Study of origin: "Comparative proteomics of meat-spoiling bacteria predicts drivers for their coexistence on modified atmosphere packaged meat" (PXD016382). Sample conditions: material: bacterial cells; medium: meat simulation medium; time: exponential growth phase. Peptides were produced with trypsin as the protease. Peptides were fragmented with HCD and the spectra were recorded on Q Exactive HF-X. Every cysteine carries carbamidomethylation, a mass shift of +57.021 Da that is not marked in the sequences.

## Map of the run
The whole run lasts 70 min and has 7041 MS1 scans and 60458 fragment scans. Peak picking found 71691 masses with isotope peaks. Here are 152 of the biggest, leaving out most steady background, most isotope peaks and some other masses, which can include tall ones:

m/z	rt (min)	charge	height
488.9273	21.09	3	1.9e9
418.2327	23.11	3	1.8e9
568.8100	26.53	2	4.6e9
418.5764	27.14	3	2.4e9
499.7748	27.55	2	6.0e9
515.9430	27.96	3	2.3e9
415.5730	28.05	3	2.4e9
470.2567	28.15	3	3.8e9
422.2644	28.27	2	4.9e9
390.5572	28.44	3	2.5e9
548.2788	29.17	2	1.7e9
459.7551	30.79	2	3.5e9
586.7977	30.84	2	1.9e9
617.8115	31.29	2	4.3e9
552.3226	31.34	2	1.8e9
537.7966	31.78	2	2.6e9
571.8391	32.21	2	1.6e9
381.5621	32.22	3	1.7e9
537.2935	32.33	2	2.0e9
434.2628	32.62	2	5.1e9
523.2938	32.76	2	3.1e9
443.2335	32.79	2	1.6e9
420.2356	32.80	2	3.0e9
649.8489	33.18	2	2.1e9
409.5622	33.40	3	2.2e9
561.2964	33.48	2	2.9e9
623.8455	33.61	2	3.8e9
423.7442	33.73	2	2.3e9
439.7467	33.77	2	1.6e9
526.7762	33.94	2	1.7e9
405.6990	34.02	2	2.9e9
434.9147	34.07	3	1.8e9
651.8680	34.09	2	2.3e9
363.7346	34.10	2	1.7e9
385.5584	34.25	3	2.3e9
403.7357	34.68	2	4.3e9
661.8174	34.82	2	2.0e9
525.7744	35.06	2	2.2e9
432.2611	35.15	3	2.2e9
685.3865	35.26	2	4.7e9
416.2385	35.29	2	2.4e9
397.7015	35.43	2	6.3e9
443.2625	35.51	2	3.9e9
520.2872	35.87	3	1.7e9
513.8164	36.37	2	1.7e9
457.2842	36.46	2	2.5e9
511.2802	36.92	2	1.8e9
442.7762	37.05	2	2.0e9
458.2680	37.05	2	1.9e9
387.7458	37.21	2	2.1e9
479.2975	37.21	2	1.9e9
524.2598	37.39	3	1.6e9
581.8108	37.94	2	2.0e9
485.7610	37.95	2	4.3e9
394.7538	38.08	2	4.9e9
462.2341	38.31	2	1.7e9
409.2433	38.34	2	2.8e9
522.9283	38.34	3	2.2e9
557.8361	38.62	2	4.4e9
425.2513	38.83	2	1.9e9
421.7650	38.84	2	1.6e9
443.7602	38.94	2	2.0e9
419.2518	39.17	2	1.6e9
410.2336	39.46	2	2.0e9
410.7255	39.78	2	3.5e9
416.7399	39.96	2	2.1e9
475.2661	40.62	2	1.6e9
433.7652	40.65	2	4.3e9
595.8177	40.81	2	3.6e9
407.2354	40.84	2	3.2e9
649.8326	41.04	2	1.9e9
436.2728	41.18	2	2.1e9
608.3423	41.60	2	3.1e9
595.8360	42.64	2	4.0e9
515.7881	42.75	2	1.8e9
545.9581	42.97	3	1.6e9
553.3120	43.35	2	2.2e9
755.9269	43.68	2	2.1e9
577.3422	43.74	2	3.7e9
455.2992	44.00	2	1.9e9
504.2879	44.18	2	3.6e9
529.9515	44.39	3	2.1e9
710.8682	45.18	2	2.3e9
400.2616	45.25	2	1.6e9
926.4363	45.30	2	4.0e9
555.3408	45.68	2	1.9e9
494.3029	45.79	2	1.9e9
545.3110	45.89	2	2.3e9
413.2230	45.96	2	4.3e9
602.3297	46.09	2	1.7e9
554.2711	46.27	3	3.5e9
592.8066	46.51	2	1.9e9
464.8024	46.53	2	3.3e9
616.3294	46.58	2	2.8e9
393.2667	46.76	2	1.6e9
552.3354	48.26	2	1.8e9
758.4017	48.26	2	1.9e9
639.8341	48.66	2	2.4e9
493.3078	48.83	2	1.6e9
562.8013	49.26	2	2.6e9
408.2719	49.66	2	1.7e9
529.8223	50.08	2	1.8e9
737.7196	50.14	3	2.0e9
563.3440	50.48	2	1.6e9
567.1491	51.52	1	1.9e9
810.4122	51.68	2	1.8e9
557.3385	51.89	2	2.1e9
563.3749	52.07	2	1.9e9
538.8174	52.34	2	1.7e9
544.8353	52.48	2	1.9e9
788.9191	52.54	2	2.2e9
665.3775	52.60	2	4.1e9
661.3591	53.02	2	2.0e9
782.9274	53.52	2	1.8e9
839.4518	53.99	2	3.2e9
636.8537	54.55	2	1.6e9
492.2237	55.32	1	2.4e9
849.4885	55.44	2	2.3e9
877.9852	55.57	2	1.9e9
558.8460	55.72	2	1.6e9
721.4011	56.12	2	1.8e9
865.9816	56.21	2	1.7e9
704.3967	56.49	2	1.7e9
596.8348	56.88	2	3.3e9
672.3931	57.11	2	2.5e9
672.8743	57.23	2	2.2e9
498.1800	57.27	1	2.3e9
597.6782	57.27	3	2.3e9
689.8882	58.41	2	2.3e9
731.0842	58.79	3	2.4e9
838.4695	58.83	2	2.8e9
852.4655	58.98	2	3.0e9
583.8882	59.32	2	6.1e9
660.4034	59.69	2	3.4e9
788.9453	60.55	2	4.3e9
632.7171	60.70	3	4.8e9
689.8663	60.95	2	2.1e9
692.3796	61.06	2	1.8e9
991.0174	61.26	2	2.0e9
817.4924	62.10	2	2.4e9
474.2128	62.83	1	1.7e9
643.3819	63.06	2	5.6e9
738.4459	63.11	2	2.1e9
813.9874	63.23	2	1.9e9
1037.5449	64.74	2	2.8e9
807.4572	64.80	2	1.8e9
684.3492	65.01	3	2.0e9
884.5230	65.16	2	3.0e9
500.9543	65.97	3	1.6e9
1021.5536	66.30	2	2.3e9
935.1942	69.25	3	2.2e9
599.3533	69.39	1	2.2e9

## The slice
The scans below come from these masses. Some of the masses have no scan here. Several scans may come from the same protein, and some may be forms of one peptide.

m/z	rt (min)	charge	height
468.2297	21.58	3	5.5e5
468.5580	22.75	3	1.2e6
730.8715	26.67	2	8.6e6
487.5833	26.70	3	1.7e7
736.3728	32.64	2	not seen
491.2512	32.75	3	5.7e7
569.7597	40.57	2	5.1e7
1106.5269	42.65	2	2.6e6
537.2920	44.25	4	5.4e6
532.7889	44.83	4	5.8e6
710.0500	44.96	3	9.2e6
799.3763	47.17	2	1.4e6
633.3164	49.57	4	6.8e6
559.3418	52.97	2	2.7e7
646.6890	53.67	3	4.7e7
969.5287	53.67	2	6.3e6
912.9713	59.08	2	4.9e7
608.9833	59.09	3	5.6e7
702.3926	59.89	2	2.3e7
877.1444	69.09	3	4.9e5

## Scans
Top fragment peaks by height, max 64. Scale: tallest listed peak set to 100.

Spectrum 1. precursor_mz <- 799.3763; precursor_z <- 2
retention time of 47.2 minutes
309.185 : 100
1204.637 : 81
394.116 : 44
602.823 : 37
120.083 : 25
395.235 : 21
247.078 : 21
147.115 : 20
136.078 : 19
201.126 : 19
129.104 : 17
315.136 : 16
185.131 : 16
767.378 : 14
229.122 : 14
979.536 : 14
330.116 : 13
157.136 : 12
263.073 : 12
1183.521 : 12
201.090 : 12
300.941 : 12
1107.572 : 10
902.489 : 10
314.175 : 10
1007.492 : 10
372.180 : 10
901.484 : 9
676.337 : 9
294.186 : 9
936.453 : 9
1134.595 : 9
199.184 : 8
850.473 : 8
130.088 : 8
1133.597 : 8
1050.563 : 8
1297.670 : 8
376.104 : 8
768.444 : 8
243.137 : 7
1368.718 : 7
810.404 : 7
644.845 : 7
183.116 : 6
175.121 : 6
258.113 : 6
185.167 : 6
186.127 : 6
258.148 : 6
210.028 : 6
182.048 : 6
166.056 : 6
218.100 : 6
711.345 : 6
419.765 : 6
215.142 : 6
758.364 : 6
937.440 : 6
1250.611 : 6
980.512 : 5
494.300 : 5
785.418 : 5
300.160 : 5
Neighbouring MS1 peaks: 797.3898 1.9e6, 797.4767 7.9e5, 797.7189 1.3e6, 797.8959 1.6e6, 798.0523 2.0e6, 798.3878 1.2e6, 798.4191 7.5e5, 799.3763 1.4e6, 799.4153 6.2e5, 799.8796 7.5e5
Fragment matches:
- 147.115: y1
- 294.186: y2
- 395.235: y3
- 494.300: y4
- 850.473: y7
- 1050.563: y9
- 1204.637: y11
- 602.823: y11++
- 676.337: y12++
- 247.078: b2
- 394.116: b3
- 129.104: y1-H2O
- 130.088: y1-NH3
- 330.116: b3-CH4SO
- 376.104: b3-H2O
- 767.378: parent-CH4SO++
- 258.113: GAE internal
- 120.083: imm(F)
Match: MDM(ox)PGAEENLVTFK - 0.85; or M(ox)DMPGAEENLVTFK - 0.10
These differ only in where the modification sits.

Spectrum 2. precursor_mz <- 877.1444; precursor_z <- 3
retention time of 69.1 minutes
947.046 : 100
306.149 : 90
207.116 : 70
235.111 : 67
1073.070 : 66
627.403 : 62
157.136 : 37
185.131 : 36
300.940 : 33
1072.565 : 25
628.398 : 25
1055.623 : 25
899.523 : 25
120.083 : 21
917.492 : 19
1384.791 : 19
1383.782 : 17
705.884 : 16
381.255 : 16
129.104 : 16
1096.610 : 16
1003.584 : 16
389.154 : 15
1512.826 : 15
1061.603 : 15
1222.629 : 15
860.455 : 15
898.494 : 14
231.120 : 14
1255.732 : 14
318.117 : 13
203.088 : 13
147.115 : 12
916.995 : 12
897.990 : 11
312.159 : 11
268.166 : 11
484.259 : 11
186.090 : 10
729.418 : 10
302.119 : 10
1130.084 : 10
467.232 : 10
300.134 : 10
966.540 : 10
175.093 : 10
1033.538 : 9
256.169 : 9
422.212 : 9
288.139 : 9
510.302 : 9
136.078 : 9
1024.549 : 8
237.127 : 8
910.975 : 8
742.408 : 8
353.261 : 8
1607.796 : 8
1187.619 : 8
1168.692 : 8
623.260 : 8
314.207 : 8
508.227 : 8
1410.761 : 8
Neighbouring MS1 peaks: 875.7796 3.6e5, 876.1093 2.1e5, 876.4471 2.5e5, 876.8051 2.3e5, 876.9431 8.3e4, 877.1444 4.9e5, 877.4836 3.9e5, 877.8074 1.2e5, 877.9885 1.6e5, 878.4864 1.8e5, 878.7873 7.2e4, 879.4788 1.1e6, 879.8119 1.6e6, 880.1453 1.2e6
Fragment matches:
- 147.115: y1
- 268.166: y4++
- 729.418: y6
- 899.523: y8
- 1055.623: y10
- 1168.692: y11
- 1255.732: y12
- 1383.782: y14
- 1512.826: y15
- 898.494: y18++
- 947.046: y19++
- 1003.584: y20++
- 1096.610: y22++
- 235.111: b2
- 306.149: b3
- 508.227: b5
- 623.260: b6
- 129.104: y1-H2O
- 288.139: b3-H2O
- 207.116: a2
- 175.093: AM-CO internal
- 203.088: AM internal
- 318.117: MAD internal
- 381.255: LPGL internal
- 389.154: AMAD internal
- 510.302: PGLIE internal
- 120.083: imm(F)
- 1384.791: y14 M+1
Match: SFAMADLPGLIEGASLGVGLGHQFLK with an M+1 precursor - 0.99

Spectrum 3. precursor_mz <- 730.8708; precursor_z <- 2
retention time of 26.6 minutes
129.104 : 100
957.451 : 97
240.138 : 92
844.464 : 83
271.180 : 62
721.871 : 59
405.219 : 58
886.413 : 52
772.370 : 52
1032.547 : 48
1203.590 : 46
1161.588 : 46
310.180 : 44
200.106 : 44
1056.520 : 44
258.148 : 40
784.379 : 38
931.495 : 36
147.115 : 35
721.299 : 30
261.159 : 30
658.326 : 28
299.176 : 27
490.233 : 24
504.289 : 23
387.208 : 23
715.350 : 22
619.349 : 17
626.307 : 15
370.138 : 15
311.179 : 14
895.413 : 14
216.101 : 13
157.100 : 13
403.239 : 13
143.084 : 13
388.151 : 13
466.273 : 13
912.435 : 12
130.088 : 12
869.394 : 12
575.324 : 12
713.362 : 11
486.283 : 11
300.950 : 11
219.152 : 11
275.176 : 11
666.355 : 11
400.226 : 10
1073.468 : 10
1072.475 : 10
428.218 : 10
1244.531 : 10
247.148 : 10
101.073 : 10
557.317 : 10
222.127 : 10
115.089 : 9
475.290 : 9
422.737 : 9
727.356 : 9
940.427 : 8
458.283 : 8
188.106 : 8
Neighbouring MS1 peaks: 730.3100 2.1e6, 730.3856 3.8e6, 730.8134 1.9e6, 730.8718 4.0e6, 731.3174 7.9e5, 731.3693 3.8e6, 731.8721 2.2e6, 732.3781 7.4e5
Fragment matches:
- 147.115: y1
- 261.159: y3
- 490.233: y6
- 658.326: y8
- 715.350: y9
- 772.370: y10
- 886.413: y11
- 957.451: y12
- 1056.520: y13
- 1203.590: y14
- 258.148: b2
- 405.219: b3
- 504.289: b4
- 575.324: b5
- 129.104: y1-H2O
- 130.088: y1-NH3
- 869.394: y11-NH3
- 940.427: y12-NH3
- 240.138: b2-H2O
- 387.208: b3-H2O
- 486.283: b4-H2O
- 557.317: b5-H2O
- 721.871: parent-H2O++
- 219.152: FV-CO internal
- 247.148: FV internal
Match: EKFVANGGPAGGDGGK - 0.99
Another precursor seems to contribute: AAGVETSPQGSTVQK (2+, m/z 730.38): b2 143.084, b3 200.106, y2 275.176, b4 299.176, b5 428.218, y6 619.349, b8 713.362, y8 844.464, y9 931.495, y10 1032.547, y11 1161.588

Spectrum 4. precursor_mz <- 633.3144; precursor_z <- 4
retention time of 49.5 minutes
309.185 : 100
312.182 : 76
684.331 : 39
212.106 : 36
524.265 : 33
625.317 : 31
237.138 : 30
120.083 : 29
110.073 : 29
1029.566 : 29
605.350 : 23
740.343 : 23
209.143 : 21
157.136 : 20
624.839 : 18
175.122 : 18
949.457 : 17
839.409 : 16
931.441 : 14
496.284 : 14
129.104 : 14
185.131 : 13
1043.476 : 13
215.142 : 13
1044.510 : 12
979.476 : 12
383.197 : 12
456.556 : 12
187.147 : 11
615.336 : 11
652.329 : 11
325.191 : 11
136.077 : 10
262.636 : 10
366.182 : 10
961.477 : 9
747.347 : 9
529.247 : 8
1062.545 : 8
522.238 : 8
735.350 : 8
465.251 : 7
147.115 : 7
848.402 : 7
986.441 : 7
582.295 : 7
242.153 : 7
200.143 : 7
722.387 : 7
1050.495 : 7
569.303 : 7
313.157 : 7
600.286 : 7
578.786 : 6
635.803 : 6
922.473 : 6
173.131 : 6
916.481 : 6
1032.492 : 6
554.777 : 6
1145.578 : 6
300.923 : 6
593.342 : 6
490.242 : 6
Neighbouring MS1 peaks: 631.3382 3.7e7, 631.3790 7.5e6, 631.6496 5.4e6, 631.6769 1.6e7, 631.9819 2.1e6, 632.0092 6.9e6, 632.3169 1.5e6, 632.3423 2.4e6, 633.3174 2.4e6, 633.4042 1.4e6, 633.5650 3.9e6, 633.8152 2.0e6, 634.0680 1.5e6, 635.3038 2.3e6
Fragment matches:
- 175.122: y1
- 312.182: y2
- 524.265: y4
- 262.636: y4++
- 625.317: y5
- 313.157: y5++
- 740.343: y6
- 839.409: y7
- 986.441: y8
- 1043.476: y9
- 522.238: y9++
- 578.786: y10++
- 635.803: y11++
- 684.331: y12++
- 456.556: y12+++
- 490.242: y13+++
- 185.131: b2
- 600.286: b5
- 747.347: b6
- 848.402: b7
- 949.457: b8
- 1062.545: b9
- 582.295: b10++
- 979.476: y9-CH4SO
- 652.329: y12-CH4SO++
- 931.441: b8-H2O
- 1044.510: b9-H2O
- 1145.578: b10-H2O
- 157.136: a2
- 187.147: TL-CO internal
- 212.106: PN internal
- 215.142: TL internal
- 325.191: PNL internal
- 110.073: imm(H)
- 120.083: imm(F)
- 136.077: imm(Y)
Match: IADYHFTTLTPNLGM(ox)VDTPDHR - 0.99

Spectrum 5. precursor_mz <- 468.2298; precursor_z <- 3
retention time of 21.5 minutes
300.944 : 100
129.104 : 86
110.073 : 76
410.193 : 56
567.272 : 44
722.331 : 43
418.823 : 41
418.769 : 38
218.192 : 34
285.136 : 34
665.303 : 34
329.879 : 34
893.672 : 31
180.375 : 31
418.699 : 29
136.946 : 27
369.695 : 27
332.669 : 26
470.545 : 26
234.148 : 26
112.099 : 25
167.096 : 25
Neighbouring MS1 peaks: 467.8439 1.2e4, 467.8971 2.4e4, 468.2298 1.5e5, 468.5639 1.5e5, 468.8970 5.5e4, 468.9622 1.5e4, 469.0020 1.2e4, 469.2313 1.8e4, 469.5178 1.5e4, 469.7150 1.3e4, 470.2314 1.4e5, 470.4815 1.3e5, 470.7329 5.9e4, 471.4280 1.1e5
Fragment matches:
- 234.148: y2
- 665.303: y6
- 410.193: y8++
- 285.136: b2
- 567.272: b5-NH3
- 332.669: b6-NH3++
- 110.073: imm(H)
Match: HFKGNPGENGMSK - 0.75; or other - 0.25

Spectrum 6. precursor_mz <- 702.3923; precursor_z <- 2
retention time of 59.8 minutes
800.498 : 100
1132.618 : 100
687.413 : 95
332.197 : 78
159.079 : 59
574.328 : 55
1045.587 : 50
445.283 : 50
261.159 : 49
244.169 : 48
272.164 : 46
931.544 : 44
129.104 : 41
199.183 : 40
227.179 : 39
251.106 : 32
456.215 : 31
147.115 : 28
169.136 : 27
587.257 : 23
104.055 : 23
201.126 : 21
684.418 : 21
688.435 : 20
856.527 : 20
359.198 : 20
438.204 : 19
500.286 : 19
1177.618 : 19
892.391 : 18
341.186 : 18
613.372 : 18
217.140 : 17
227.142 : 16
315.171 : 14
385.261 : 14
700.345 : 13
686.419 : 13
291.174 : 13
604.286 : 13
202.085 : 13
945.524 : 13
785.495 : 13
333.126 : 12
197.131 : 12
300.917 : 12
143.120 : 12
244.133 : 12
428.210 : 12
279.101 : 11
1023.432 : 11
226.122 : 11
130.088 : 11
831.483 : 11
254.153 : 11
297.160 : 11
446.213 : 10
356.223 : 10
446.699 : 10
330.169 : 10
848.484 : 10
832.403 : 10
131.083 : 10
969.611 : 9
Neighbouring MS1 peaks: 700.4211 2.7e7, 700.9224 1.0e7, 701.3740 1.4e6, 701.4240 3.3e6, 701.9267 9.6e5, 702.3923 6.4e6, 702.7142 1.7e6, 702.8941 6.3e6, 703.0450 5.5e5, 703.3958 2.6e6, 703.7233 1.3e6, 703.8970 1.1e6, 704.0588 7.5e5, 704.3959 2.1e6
Fragment matches:
- 147.115: y1
- 261.159: y2
- 332.197: y3
- 445.283: y4
- 574.328: y5
- 687.413: y6
- 800.498: y7
- 931.544: y8
- 1045.587: y9
- 1132.618: y10
- 159.079: b2
- 272.164: b3
- 359.198: b4
- 604.286: b6
- 129.104: y1-H2O
- 130.088: y1-NH3
- 244.133: y2-NH3
- 315.171: y3-NH3
- 254.153: b3-H2O
- 341.186: b4-H2O
- 456.215: b5-NH3
- 587.257: b6-NH3
- 700.345: b7-NH3
- 131.083: a2
- 244.169: a3
- 199.183: LL-CO internal
- 201.126: LS internal
- 202.085: SN internal
- 227.179: LL internal
- 333.126: SNM internal
- 356.223: LLE internal
- 446.213: LSNM internal
- 104.055: imm(M)
Match: TGLSNMLLEIANK - 0.99

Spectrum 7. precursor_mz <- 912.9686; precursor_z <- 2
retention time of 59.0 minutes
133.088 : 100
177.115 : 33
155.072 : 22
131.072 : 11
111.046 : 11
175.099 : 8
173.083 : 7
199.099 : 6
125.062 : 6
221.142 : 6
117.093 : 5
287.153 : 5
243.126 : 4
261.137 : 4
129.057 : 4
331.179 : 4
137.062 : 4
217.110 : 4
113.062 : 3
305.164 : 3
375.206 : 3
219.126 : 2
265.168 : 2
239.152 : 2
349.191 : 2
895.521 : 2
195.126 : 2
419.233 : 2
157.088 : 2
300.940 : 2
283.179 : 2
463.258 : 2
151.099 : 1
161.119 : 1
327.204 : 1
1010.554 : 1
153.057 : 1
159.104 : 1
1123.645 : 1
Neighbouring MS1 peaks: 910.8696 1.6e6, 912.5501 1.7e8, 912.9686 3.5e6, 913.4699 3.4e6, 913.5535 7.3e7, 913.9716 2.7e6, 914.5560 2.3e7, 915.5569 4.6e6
Fragment matches:
- 1010.554: y9
Match: DADTGELLADLITHGQR - 0.60; or other - 0.40

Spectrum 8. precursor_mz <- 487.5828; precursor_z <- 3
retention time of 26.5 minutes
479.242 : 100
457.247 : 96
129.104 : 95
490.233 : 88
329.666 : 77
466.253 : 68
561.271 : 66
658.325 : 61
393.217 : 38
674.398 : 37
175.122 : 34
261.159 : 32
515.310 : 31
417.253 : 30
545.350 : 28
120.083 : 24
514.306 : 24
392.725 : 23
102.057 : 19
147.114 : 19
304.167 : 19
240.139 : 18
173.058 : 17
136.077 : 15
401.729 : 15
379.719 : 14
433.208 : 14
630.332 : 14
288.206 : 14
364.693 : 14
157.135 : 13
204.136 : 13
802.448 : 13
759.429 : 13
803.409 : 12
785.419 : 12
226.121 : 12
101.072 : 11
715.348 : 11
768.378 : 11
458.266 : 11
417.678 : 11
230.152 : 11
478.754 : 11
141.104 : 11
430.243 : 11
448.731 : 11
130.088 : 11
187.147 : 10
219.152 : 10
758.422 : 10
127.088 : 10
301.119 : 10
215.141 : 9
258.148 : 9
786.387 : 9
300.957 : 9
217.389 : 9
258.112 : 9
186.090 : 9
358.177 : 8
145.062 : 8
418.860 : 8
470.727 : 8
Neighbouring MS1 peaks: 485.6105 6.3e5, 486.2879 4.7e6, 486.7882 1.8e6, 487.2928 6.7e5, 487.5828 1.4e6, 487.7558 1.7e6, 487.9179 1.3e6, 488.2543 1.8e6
The same neutral mass as scan 3, in a different charge state and at about the same time. The peaks in common include that scan's b2, y1, y3, y6, y8 and y9.
Fragment matches:
- 147.114: y1
- 204.136: y2
- 261.159: y3
- 433.208: y5
- 490.233: y6
- 561.271: y7
- 658.325: y8
- 329.666: y8++
- 715.348: y9
- 358.177: y9++
- 258.148: b2
- 803.409: b8
- 129.104: y1-H2O
- 130.088: y1-NH3
- 240.139: b2-H2O
- 364.693: b7-H2O++
- 786.387: b8-NH3
- 102.057: a1
- 230.152: a2
- 186.090: AGG internal
- 226.121: GPA internal
- 301.119: AGGD internal
- 120.083: imm(F)
Match: EKFVANGGPAGGDGGK - 0.99

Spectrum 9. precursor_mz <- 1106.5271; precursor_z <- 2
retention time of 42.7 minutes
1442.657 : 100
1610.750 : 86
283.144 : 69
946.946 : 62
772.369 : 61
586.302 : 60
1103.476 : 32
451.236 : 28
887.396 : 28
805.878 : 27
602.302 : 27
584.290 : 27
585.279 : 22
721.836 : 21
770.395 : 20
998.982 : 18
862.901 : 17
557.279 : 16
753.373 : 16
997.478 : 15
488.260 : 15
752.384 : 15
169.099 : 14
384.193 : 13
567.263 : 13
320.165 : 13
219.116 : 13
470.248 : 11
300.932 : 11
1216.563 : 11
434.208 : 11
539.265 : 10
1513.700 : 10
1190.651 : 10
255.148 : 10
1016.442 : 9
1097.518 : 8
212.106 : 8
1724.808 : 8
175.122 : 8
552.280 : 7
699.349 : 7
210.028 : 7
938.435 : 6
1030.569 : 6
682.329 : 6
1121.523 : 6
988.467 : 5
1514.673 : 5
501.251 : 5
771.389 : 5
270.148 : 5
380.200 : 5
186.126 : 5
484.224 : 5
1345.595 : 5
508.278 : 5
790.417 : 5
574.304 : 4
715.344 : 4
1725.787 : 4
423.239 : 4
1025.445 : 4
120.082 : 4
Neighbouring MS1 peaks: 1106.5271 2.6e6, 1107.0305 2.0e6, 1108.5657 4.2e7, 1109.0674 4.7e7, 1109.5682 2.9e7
Fragment matches:
- 175.122: y1
- 586.302: y5
- 715.344: y6
- 772.369: y7
- 887.396: y8
- 1016.442: y9
- 1103.476: y10
- 1216.563: y11
- 1345.595: y12
- 1442.657: y13
- 721.836: y13++
- 1513.700: y14
- 1610.750: y15
- 805.878: y15++
- 1724.808: y16
- 862.901: y16++
- 946.946: y18++
- 997.478: y19++
- 219.116: b2
- 320.165: b3
- 488.260: b5
- 602.302: b6
- 699.349: b7
- 770.395: b8
- 938.435: y18-NH3++
- 988.467: y19-H2O++
- 470.248: b5-H2O
- 584.290: b6-H2O
- 585.279: b6-NH3
- 682.329: b7-NH3
- 752.384: b8-H2O
- 753.373: b8-NH3
- 574.304: a6
- 1097.518: parent-H2O++
- 169.099: PA internal
- 212.106: NP internal
- 270.148: ATP internal
- 283.144: PAN internal
- 380.200: PANP internal
- 384.193: TPAN internal
- 451.236: PANPA internal
- 120.082: imm(F)
Match: FATPANPAPEISEN(deam)GEPGQER - 0.99

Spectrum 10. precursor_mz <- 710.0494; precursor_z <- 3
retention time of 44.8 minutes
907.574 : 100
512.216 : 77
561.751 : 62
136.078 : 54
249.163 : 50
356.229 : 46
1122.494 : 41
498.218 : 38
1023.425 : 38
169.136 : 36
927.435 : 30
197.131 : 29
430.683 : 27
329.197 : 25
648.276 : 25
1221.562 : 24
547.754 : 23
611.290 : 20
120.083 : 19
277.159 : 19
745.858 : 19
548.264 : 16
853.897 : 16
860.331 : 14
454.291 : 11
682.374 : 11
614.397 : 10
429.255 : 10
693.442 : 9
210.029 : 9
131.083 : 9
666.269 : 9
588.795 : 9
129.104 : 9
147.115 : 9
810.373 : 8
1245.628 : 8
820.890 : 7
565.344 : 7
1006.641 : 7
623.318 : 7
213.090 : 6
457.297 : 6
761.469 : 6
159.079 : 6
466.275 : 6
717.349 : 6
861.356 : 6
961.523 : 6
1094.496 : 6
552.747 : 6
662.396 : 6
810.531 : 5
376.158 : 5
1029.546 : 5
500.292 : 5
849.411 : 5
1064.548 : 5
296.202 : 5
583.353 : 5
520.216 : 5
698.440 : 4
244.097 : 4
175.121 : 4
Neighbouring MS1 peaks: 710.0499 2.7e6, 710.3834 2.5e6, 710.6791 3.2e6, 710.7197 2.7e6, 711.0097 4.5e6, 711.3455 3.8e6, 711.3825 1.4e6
Fragment matches:
- 147.115: y1
- 614.397: y6
- 356.229: y7++
- 907.574: y9
- 454.291: y9++
- 1006.641: y10
- 520.216: b5
- 648.276: b7
- 430.683: b9++
- 1023.425: b10
- 512.216: b10++
- 1122.494: b11
- 561.751: b11++
- 1221.562: b12
- 611.290: b12++
- 129.104: y1-H2O
- 693.442: y7-H2O
- 961.523: y19-H2O++
- 552.747: b11-H2O++
- 1094.496: a11
- 131.083: GT-CO internal
- 159.079: GT internal
- 169.136: VP-CO internal
- 197.131: VP internal
- 213.090: PD internal
- 296.202: VVP internal
- 376.158: PDY internal
- 466.275: PPGTI internal
- 565.344: PPGTIV internal
- 136.078: imm(Y)
Match: GMHGHGAPDYVVPVPPGTIVK - 0.90
Another precursor seems to contribute: YIFSEGGMSETDDLQKPGR (3+, m/z 710.68): y1 175.121, b2 277.159, y3 329.197, y4 457.297, y6 698.440, y9 1029.546, y11 1245.628

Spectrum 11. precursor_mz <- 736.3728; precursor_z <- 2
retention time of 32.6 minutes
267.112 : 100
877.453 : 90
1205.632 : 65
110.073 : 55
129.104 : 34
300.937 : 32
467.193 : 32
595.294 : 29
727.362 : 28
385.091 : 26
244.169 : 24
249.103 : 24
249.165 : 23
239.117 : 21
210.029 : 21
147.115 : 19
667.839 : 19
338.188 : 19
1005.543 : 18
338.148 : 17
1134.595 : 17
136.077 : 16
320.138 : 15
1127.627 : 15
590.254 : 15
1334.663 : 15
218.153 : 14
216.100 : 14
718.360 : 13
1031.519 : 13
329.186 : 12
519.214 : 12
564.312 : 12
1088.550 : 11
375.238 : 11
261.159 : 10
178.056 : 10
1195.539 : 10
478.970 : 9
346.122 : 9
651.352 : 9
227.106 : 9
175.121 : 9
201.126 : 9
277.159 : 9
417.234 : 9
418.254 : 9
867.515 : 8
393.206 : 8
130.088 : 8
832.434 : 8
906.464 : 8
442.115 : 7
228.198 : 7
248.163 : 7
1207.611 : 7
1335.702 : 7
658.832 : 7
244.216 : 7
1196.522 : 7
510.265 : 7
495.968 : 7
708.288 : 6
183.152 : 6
Fragment matches:
- 175.121: y1
- 375.238: y3
- 651.352: y5
- 877.453: y7
- 1005.543: y8
- 1134.595: y9
- 1205.632: y10
- 1334.663: y11
- 667.839: y11++
- 267.112: b2
- 338.148: b3
- 467.193: b4
- 595.294: b5
- 658.832: y11-H2O++
- 249.103: b2-H2O
- 320.138: b3-H2O
- 239.117: a2
- 727.362: parent-H2O++
- 201.126: IS internal
- 227.106: PE internal
- 329.186: AEK internal
- 110.073: imm(H)
Match: HEAEKPEFEISR - 0.99

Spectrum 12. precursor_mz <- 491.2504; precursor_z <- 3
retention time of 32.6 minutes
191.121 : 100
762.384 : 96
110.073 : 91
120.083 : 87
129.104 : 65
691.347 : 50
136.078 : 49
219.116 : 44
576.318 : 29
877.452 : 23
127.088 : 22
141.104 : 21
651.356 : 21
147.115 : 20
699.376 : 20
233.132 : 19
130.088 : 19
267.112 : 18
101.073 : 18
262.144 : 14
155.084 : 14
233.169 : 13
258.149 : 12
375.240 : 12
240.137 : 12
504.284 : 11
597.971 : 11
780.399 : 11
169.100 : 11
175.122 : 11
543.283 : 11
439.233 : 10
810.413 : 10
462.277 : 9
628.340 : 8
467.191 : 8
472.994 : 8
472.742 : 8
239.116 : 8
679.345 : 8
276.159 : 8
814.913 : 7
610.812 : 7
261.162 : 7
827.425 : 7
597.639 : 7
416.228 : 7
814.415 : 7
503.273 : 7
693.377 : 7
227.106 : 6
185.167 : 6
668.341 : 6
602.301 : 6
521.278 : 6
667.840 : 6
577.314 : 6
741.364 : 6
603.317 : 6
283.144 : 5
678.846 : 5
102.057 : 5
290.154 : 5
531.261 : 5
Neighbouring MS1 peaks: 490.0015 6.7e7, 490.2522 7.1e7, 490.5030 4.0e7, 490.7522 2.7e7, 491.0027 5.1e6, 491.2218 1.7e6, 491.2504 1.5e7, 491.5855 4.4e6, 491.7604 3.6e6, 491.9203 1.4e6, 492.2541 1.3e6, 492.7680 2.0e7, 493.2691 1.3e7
The same neutral mass as scan 11, at another charge and at about the same time. The peaks in common include that scan's b2, b4, y1, y3, y5, y7 and y11++.
Fragment matches:
- 175.122: y1
- 375.240: y3
- 504.284: y4
- 651.356: y5
- 780.399: y6
- 877.452: y7
- 439.233: y7++
- 503.273: y8++
- 603.317: y10++
- 667.840: y11++
- 267.112: b2
- 467.191: b4
- 762.384: y6-H2O
- 239.116: a2
- 102.057: imm(E)
- 110.073: imm(H)
- 120.083: imm(F)
- 668.341: y11++ M+1
Match: HEAEKPEFEISR - 0.99

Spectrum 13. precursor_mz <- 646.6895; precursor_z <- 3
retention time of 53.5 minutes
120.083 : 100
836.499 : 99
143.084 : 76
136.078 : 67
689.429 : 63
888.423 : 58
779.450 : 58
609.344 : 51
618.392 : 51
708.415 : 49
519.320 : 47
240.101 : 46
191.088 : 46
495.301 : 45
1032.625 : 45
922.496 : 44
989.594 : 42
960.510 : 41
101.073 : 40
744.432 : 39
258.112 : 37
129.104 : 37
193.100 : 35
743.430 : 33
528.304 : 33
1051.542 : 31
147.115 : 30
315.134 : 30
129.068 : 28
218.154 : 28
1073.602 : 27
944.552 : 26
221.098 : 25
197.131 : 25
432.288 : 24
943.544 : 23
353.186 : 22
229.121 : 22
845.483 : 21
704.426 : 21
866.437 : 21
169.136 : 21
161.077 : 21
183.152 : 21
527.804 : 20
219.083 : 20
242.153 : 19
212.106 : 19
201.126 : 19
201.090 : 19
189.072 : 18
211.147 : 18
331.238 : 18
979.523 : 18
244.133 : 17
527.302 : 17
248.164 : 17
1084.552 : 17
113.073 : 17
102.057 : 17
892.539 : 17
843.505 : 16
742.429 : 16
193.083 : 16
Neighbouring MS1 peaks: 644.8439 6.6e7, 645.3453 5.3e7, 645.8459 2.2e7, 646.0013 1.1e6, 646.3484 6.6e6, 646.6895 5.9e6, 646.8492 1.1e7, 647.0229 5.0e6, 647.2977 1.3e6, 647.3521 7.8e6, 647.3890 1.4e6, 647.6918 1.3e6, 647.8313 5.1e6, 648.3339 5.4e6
Fragment matches:
- 147.115: y1
- 248.164: y2
- 432.288: y4
- 519.320: y5
- 618.392: y6
- 689.429: y7
- 836.499: y8
- 1032.625: y10
- 258.112: b2
- 129.104: y1-H2O
- 240.101: b2-H2O
- 353.186: b3-H2O
- 888.423: b7-H2O
- 1084.552: b9-H2O
- 102.057: a1
- 101.073: imm(Q)
- 120.083: imm(F)
- 136.078: imm(Y)
Match: EQIEDKYPVFAVSALTK - 0.99

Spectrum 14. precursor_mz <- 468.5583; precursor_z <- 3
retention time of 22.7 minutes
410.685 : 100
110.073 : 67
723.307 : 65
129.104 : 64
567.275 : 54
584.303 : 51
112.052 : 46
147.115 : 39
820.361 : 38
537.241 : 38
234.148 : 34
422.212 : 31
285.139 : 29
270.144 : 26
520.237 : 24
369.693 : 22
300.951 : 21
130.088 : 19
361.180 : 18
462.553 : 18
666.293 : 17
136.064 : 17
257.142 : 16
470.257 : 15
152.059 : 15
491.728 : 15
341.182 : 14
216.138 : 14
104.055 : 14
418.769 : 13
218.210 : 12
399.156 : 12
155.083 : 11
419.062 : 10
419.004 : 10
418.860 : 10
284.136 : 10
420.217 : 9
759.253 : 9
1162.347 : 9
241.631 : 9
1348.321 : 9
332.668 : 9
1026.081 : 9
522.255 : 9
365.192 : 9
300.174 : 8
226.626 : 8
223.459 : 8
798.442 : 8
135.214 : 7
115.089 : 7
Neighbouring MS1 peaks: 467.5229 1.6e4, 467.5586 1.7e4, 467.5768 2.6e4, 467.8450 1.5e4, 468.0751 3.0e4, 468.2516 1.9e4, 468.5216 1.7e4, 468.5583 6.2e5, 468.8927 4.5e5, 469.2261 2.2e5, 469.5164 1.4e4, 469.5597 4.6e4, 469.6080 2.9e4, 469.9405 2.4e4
Fragment matches:
- 147.115: y1
- 234.148: y2
- 365.192: y3
- 422.212: y4
- 537.241: y5
- 723.307: y7
- 820.361: y8
- 410.685: y8++
- 285.139: b2
- 470.257: b4
- 584.303: b5
- 341.182: b6++
- 369.693: b7++
- 491.728: b9++
- 520.237: b10++
- 129.104: y1-H2O
- 130.088: y1-NH3
- 216.138: y2-H2O
- 226.626: b4-H2O++
- 567.275: b5-NH3
- 332.668: b6-NH3++
- 361.180: b7-NH3++
- 257.142: a2
- 462.553: parent-H2O+++
- 155.083: PG internal
- 300.174: KGN internal
- 399.156: PGEN(deam) internal
- 104.055: imm(M)
- 110.073: imm(H)
Match: HFKGNPGEN(deam)GMSK - 0.99

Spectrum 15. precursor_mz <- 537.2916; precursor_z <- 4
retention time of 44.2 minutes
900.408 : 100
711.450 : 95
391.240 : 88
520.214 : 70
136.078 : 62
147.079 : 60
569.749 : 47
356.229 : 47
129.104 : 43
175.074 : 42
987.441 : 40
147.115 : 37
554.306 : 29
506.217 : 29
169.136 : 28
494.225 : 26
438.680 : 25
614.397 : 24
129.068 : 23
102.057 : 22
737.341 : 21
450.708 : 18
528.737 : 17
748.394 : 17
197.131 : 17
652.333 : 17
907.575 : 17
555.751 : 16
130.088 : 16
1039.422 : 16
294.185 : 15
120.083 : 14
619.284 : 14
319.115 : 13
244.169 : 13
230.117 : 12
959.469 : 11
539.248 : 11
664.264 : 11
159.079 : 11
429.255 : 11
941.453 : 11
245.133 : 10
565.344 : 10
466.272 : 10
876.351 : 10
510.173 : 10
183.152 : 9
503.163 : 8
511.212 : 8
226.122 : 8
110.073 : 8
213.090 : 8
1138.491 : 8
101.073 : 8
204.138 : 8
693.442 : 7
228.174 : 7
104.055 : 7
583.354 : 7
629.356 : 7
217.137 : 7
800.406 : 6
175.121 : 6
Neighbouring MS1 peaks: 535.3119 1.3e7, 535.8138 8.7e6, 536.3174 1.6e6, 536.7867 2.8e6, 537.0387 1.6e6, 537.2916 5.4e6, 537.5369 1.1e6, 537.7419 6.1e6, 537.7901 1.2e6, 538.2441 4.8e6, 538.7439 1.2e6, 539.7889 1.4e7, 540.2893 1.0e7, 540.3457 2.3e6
Fragment matches:
- 147.115: y1
- 614.397: y6
- 711.450: y7
- 356.229: y7++
- 907.575: y9
- 876.351: b9
- 438.680: b9++
- 1039.422: b10
- 520.214: b10++
- 1138.491: b11
- 569.749: b11++
- 619.284: b12++
- 129.104: y1-H2O
- 130.088: y1-NH3
- 228.174: y2-H2O
- 693.442: y7-H2O
- 511.212: b10-H2O++
- 226.122: GAP internal
- 294.185: PVP internal
- 391.240: PVPP internal
- 466.272: PPGTI internal
- 565.344: PPGTIV internal
- 104.055: imm(M)
- 110.073: imm(H)
- 136.078: imm(Y)
Match: GM(ox)HGHGAPDYVVPVPPGTIVK with an M+2 precursor - 0.80; or other - 0.20

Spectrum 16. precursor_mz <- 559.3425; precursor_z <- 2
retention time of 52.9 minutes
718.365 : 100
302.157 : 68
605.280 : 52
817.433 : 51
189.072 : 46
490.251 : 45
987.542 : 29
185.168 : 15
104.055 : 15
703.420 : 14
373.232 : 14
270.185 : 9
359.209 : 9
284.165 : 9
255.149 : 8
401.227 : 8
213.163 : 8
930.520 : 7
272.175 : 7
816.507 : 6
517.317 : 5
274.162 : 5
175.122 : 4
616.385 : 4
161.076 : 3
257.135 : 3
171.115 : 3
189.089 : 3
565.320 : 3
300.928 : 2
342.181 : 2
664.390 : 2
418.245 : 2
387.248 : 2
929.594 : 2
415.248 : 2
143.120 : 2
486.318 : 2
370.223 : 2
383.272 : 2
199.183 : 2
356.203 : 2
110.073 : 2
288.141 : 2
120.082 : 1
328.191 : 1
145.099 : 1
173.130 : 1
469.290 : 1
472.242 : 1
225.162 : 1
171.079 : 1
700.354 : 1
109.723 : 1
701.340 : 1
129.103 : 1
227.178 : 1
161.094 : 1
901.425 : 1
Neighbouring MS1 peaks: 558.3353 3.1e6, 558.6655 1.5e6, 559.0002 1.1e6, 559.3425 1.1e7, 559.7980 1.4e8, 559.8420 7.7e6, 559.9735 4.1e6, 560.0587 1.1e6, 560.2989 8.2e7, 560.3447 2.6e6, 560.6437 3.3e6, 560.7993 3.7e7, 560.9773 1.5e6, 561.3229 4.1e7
Fragment matches:
- 175.122: y1
- 418.245: y4
- 517.317: y5
- 616.385: y6
- 703.420: y7
- 816.507: y8
- 929.594: y9
- 189.089: b2
- 401.227: y4-NH3
- 171.079: b2-H2O
- 284.165: b3-H2O
- 161.094: a2
Match: STLLSVVTAAR - 0.90

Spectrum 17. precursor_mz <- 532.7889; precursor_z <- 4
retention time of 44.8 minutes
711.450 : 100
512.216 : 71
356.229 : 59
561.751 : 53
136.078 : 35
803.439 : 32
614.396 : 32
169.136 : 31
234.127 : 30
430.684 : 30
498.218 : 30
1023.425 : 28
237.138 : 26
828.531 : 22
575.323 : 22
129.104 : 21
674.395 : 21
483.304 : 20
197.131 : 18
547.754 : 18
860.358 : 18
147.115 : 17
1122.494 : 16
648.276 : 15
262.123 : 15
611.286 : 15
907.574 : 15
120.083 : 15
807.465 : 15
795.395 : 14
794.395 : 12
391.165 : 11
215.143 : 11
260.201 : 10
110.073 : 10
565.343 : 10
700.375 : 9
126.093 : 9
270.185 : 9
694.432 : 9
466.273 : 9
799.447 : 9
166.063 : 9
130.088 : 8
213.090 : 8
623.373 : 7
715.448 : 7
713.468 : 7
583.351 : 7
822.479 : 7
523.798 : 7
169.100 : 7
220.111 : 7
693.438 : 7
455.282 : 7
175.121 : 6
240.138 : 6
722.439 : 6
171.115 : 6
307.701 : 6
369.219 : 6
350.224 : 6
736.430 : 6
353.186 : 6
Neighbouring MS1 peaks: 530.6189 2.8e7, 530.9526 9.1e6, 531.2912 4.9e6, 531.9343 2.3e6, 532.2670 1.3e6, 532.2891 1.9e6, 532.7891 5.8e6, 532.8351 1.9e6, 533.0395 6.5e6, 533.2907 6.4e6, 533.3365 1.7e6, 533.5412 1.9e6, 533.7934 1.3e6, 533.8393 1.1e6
The same neutral mass as scan 10, at another charge and at about the same time. The peaks in common include that scan's b10++, b11, b11++, b12++, y1, y6, y7++ and y9.
Fragment matches:
- 147.115: y1
- 614.396: y6
- 307.701: y6++
- 711.450: y7
- 356.229: y7++
- 907.574: y9
- 648.276: b7
- 860.358: b9
- 430.684: b9++
- 1023.425: b10
- 512.216: b10++
- 1122.494: b11
- 561.751: b11++
- 611.286: b12++
- 129.104: y1-H2O
- 130.088: y1-NH3
- 693.438: y7-H2O
- 169.100: AP internal
- 169.136: VP-CO internal
- 197.131: VP internal
- 213.090: PD internal
- 215.143: TI internal
- 353.186: PPGT internal
- 369.219: PGTI internal
- 466.273: PPGTI internal
- 565.343: PPGTIV internal
- 110.073: imm(H)
- 136.078: imm(Y)
Match: GMHGHGAPDYVVPVPPGTIVK - 0.90

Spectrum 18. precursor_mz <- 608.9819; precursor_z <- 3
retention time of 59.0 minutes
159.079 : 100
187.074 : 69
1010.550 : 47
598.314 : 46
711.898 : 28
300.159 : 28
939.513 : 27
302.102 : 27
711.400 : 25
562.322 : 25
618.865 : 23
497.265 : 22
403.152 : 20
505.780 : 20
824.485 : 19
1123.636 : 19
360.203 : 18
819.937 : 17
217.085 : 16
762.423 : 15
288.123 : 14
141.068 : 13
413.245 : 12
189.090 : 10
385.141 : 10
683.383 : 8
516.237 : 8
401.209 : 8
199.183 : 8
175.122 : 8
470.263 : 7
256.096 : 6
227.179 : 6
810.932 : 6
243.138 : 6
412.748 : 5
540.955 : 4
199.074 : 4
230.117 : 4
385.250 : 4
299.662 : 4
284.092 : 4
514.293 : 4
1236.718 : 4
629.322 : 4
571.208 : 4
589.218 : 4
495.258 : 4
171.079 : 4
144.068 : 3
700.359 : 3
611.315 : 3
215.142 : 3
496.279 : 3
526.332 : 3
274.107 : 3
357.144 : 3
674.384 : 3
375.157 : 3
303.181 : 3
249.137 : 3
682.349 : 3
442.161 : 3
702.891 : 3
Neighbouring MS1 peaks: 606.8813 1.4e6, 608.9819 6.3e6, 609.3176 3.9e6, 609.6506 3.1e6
Fragment matches:
- 175.122: y1
- 303.181: y2
- 360.203: y3
- 497.265: y4
- 249.137: y4++
- 598.314: y5
- 299.662: y5++
- 711.400: y6
- 824.485: y7
- 412.748: y7++
- 939.513: y8
- 470.263: y8++
- 1010.550: y9
- 505.780: y9++
- 1123.636: y10
- 562.322: y10++
- 1236.718: y11
- 618.865: y11++
- 683.383: y12++
- 711.898: y13++
- 762.423: y14++
- 819.937: y15++
- 187.074: b2
- 302.102: b3
- 403.152: b4
- 589.218: b6
- 674.384: y12-H2O++
- 702.891: y13-H2O++
- 810.932: y15-H2O++
- 284.092: b3-H2O
- 385.141: b4-H2O
- 442.161: b5-H2O
- 571.208: b6-H2O
- 159.079: a2
- 274.107: a3
- 375.157: a4
- 189.090: DT-CO internal
- 199.074: DT-H2O internal
- 199.183: LL-CO internal
- 215.142: IT internal
- 217.085: DT internal
- 227.179: LL internal
- 243.138: EL internal
- 288.123: ADT internal
- 300.159: GEL internal
- 401.209: TGEL internal
- 413.245: GELL internal
Match: DADTGELLADLITHGQR - 0.99

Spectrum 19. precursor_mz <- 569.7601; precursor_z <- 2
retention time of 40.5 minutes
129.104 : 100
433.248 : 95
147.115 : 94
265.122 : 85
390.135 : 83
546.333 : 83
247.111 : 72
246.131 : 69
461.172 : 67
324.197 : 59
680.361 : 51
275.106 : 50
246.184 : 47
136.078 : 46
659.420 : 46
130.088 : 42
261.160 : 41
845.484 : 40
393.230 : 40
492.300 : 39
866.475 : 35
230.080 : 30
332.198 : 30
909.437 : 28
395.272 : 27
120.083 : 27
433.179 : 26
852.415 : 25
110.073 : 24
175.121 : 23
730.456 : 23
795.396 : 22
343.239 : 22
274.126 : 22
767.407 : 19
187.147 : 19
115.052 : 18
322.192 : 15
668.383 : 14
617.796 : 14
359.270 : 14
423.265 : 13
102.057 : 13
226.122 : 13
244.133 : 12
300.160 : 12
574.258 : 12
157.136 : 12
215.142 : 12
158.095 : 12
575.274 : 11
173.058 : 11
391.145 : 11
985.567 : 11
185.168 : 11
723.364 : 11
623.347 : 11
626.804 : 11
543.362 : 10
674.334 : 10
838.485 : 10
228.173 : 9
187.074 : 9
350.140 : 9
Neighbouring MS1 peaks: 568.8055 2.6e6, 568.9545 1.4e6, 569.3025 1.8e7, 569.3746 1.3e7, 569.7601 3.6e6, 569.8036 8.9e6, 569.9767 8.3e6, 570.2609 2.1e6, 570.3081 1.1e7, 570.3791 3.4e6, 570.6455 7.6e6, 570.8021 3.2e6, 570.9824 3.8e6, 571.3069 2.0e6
Fragment matches:
- 175.121: y1
- 322.192: y2
- 393.230: y3
- 492.300: y4
- 623.347: y5
- 680.361: y6
- 795.396: y7
- 852.415: y8
- 909.437: y9
- 115.052: b2
- 230.080: b3
- 158.095: y1-NH3
- 120.083: imm(F)
Match: GGDGGDGMVAFR - 0.99
Another precursor seems to contribute: EYDALITANK (2+, m/z 569.30): y1 147.115, y2 261.160, y3 332.198, y4 433.248, y5 546.333, y6 659.420, y7 730.456, y8 845.484

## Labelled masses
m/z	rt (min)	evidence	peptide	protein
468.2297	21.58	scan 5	HFKGNPGENGMSK (uncertain)	obgE, if the peptide is right
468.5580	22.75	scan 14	HFKGNPGEN(deam)GMSK	obgE
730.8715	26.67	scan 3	EKFVANGGPAGGDGGK	obgE
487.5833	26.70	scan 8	EKFVANGGPAGGDGGK	obgE
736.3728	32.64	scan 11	HEAEKPEFEISR	obgE
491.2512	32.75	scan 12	HEAEKPEFEISR	obgE
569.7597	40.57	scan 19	GGDGGDGMVAFR	obgE
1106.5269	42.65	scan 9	FATPANPAPEISEN(deam)GEPGQER	obgE
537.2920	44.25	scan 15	GM(ox)HGHGAPDYVVPVPPGTIVK with an M+2 precursor (uncertain)	obgE, if the peptide is right
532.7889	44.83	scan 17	GMHGHGAPDYVVPVPPGTIVK	obgE
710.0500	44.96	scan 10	GMHGHGAPDYVVPVPPGTIVK	obgE
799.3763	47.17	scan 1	MDM(ox)PGAEENLVTFK (site uncertain)	obgE
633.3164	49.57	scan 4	IADYHFTTLTPNLGM(ox)VDTPDHR	obgE
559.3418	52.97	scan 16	STLLSVVTAAR	obgE
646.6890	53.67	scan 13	EQIEDKYPVFAVSALTK	obgE
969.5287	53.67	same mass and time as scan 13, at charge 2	EQIEDKYPVFAVSALTK	obgE
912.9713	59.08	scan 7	DADTGELLADLITHGQR (uncertain)	obgE, if the peptide is right
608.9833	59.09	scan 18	DADTGELLADLITHGQR	obgE
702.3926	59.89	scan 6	TGLSNMLLEIANK	obgE
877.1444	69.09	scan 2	SFAMADLPGLIEGASLGVGLGHQFLK with an M+1 precursor	obgE

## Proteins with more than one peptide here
- Scans 1, 2, 3, 4, 6, 8, 9, 10, 11, 12, 13, 14, 16, 17, 18 and 19: 13 peptides of GTPase Obg (obgE, A0A2X0QI09). These scans cover residues 13-24, 26-41, 64-114, 130-150, 173-183, 186-233, 285-328 and 351-362 of its 428 residues. Scans 5, 7 and 15 may belong here too.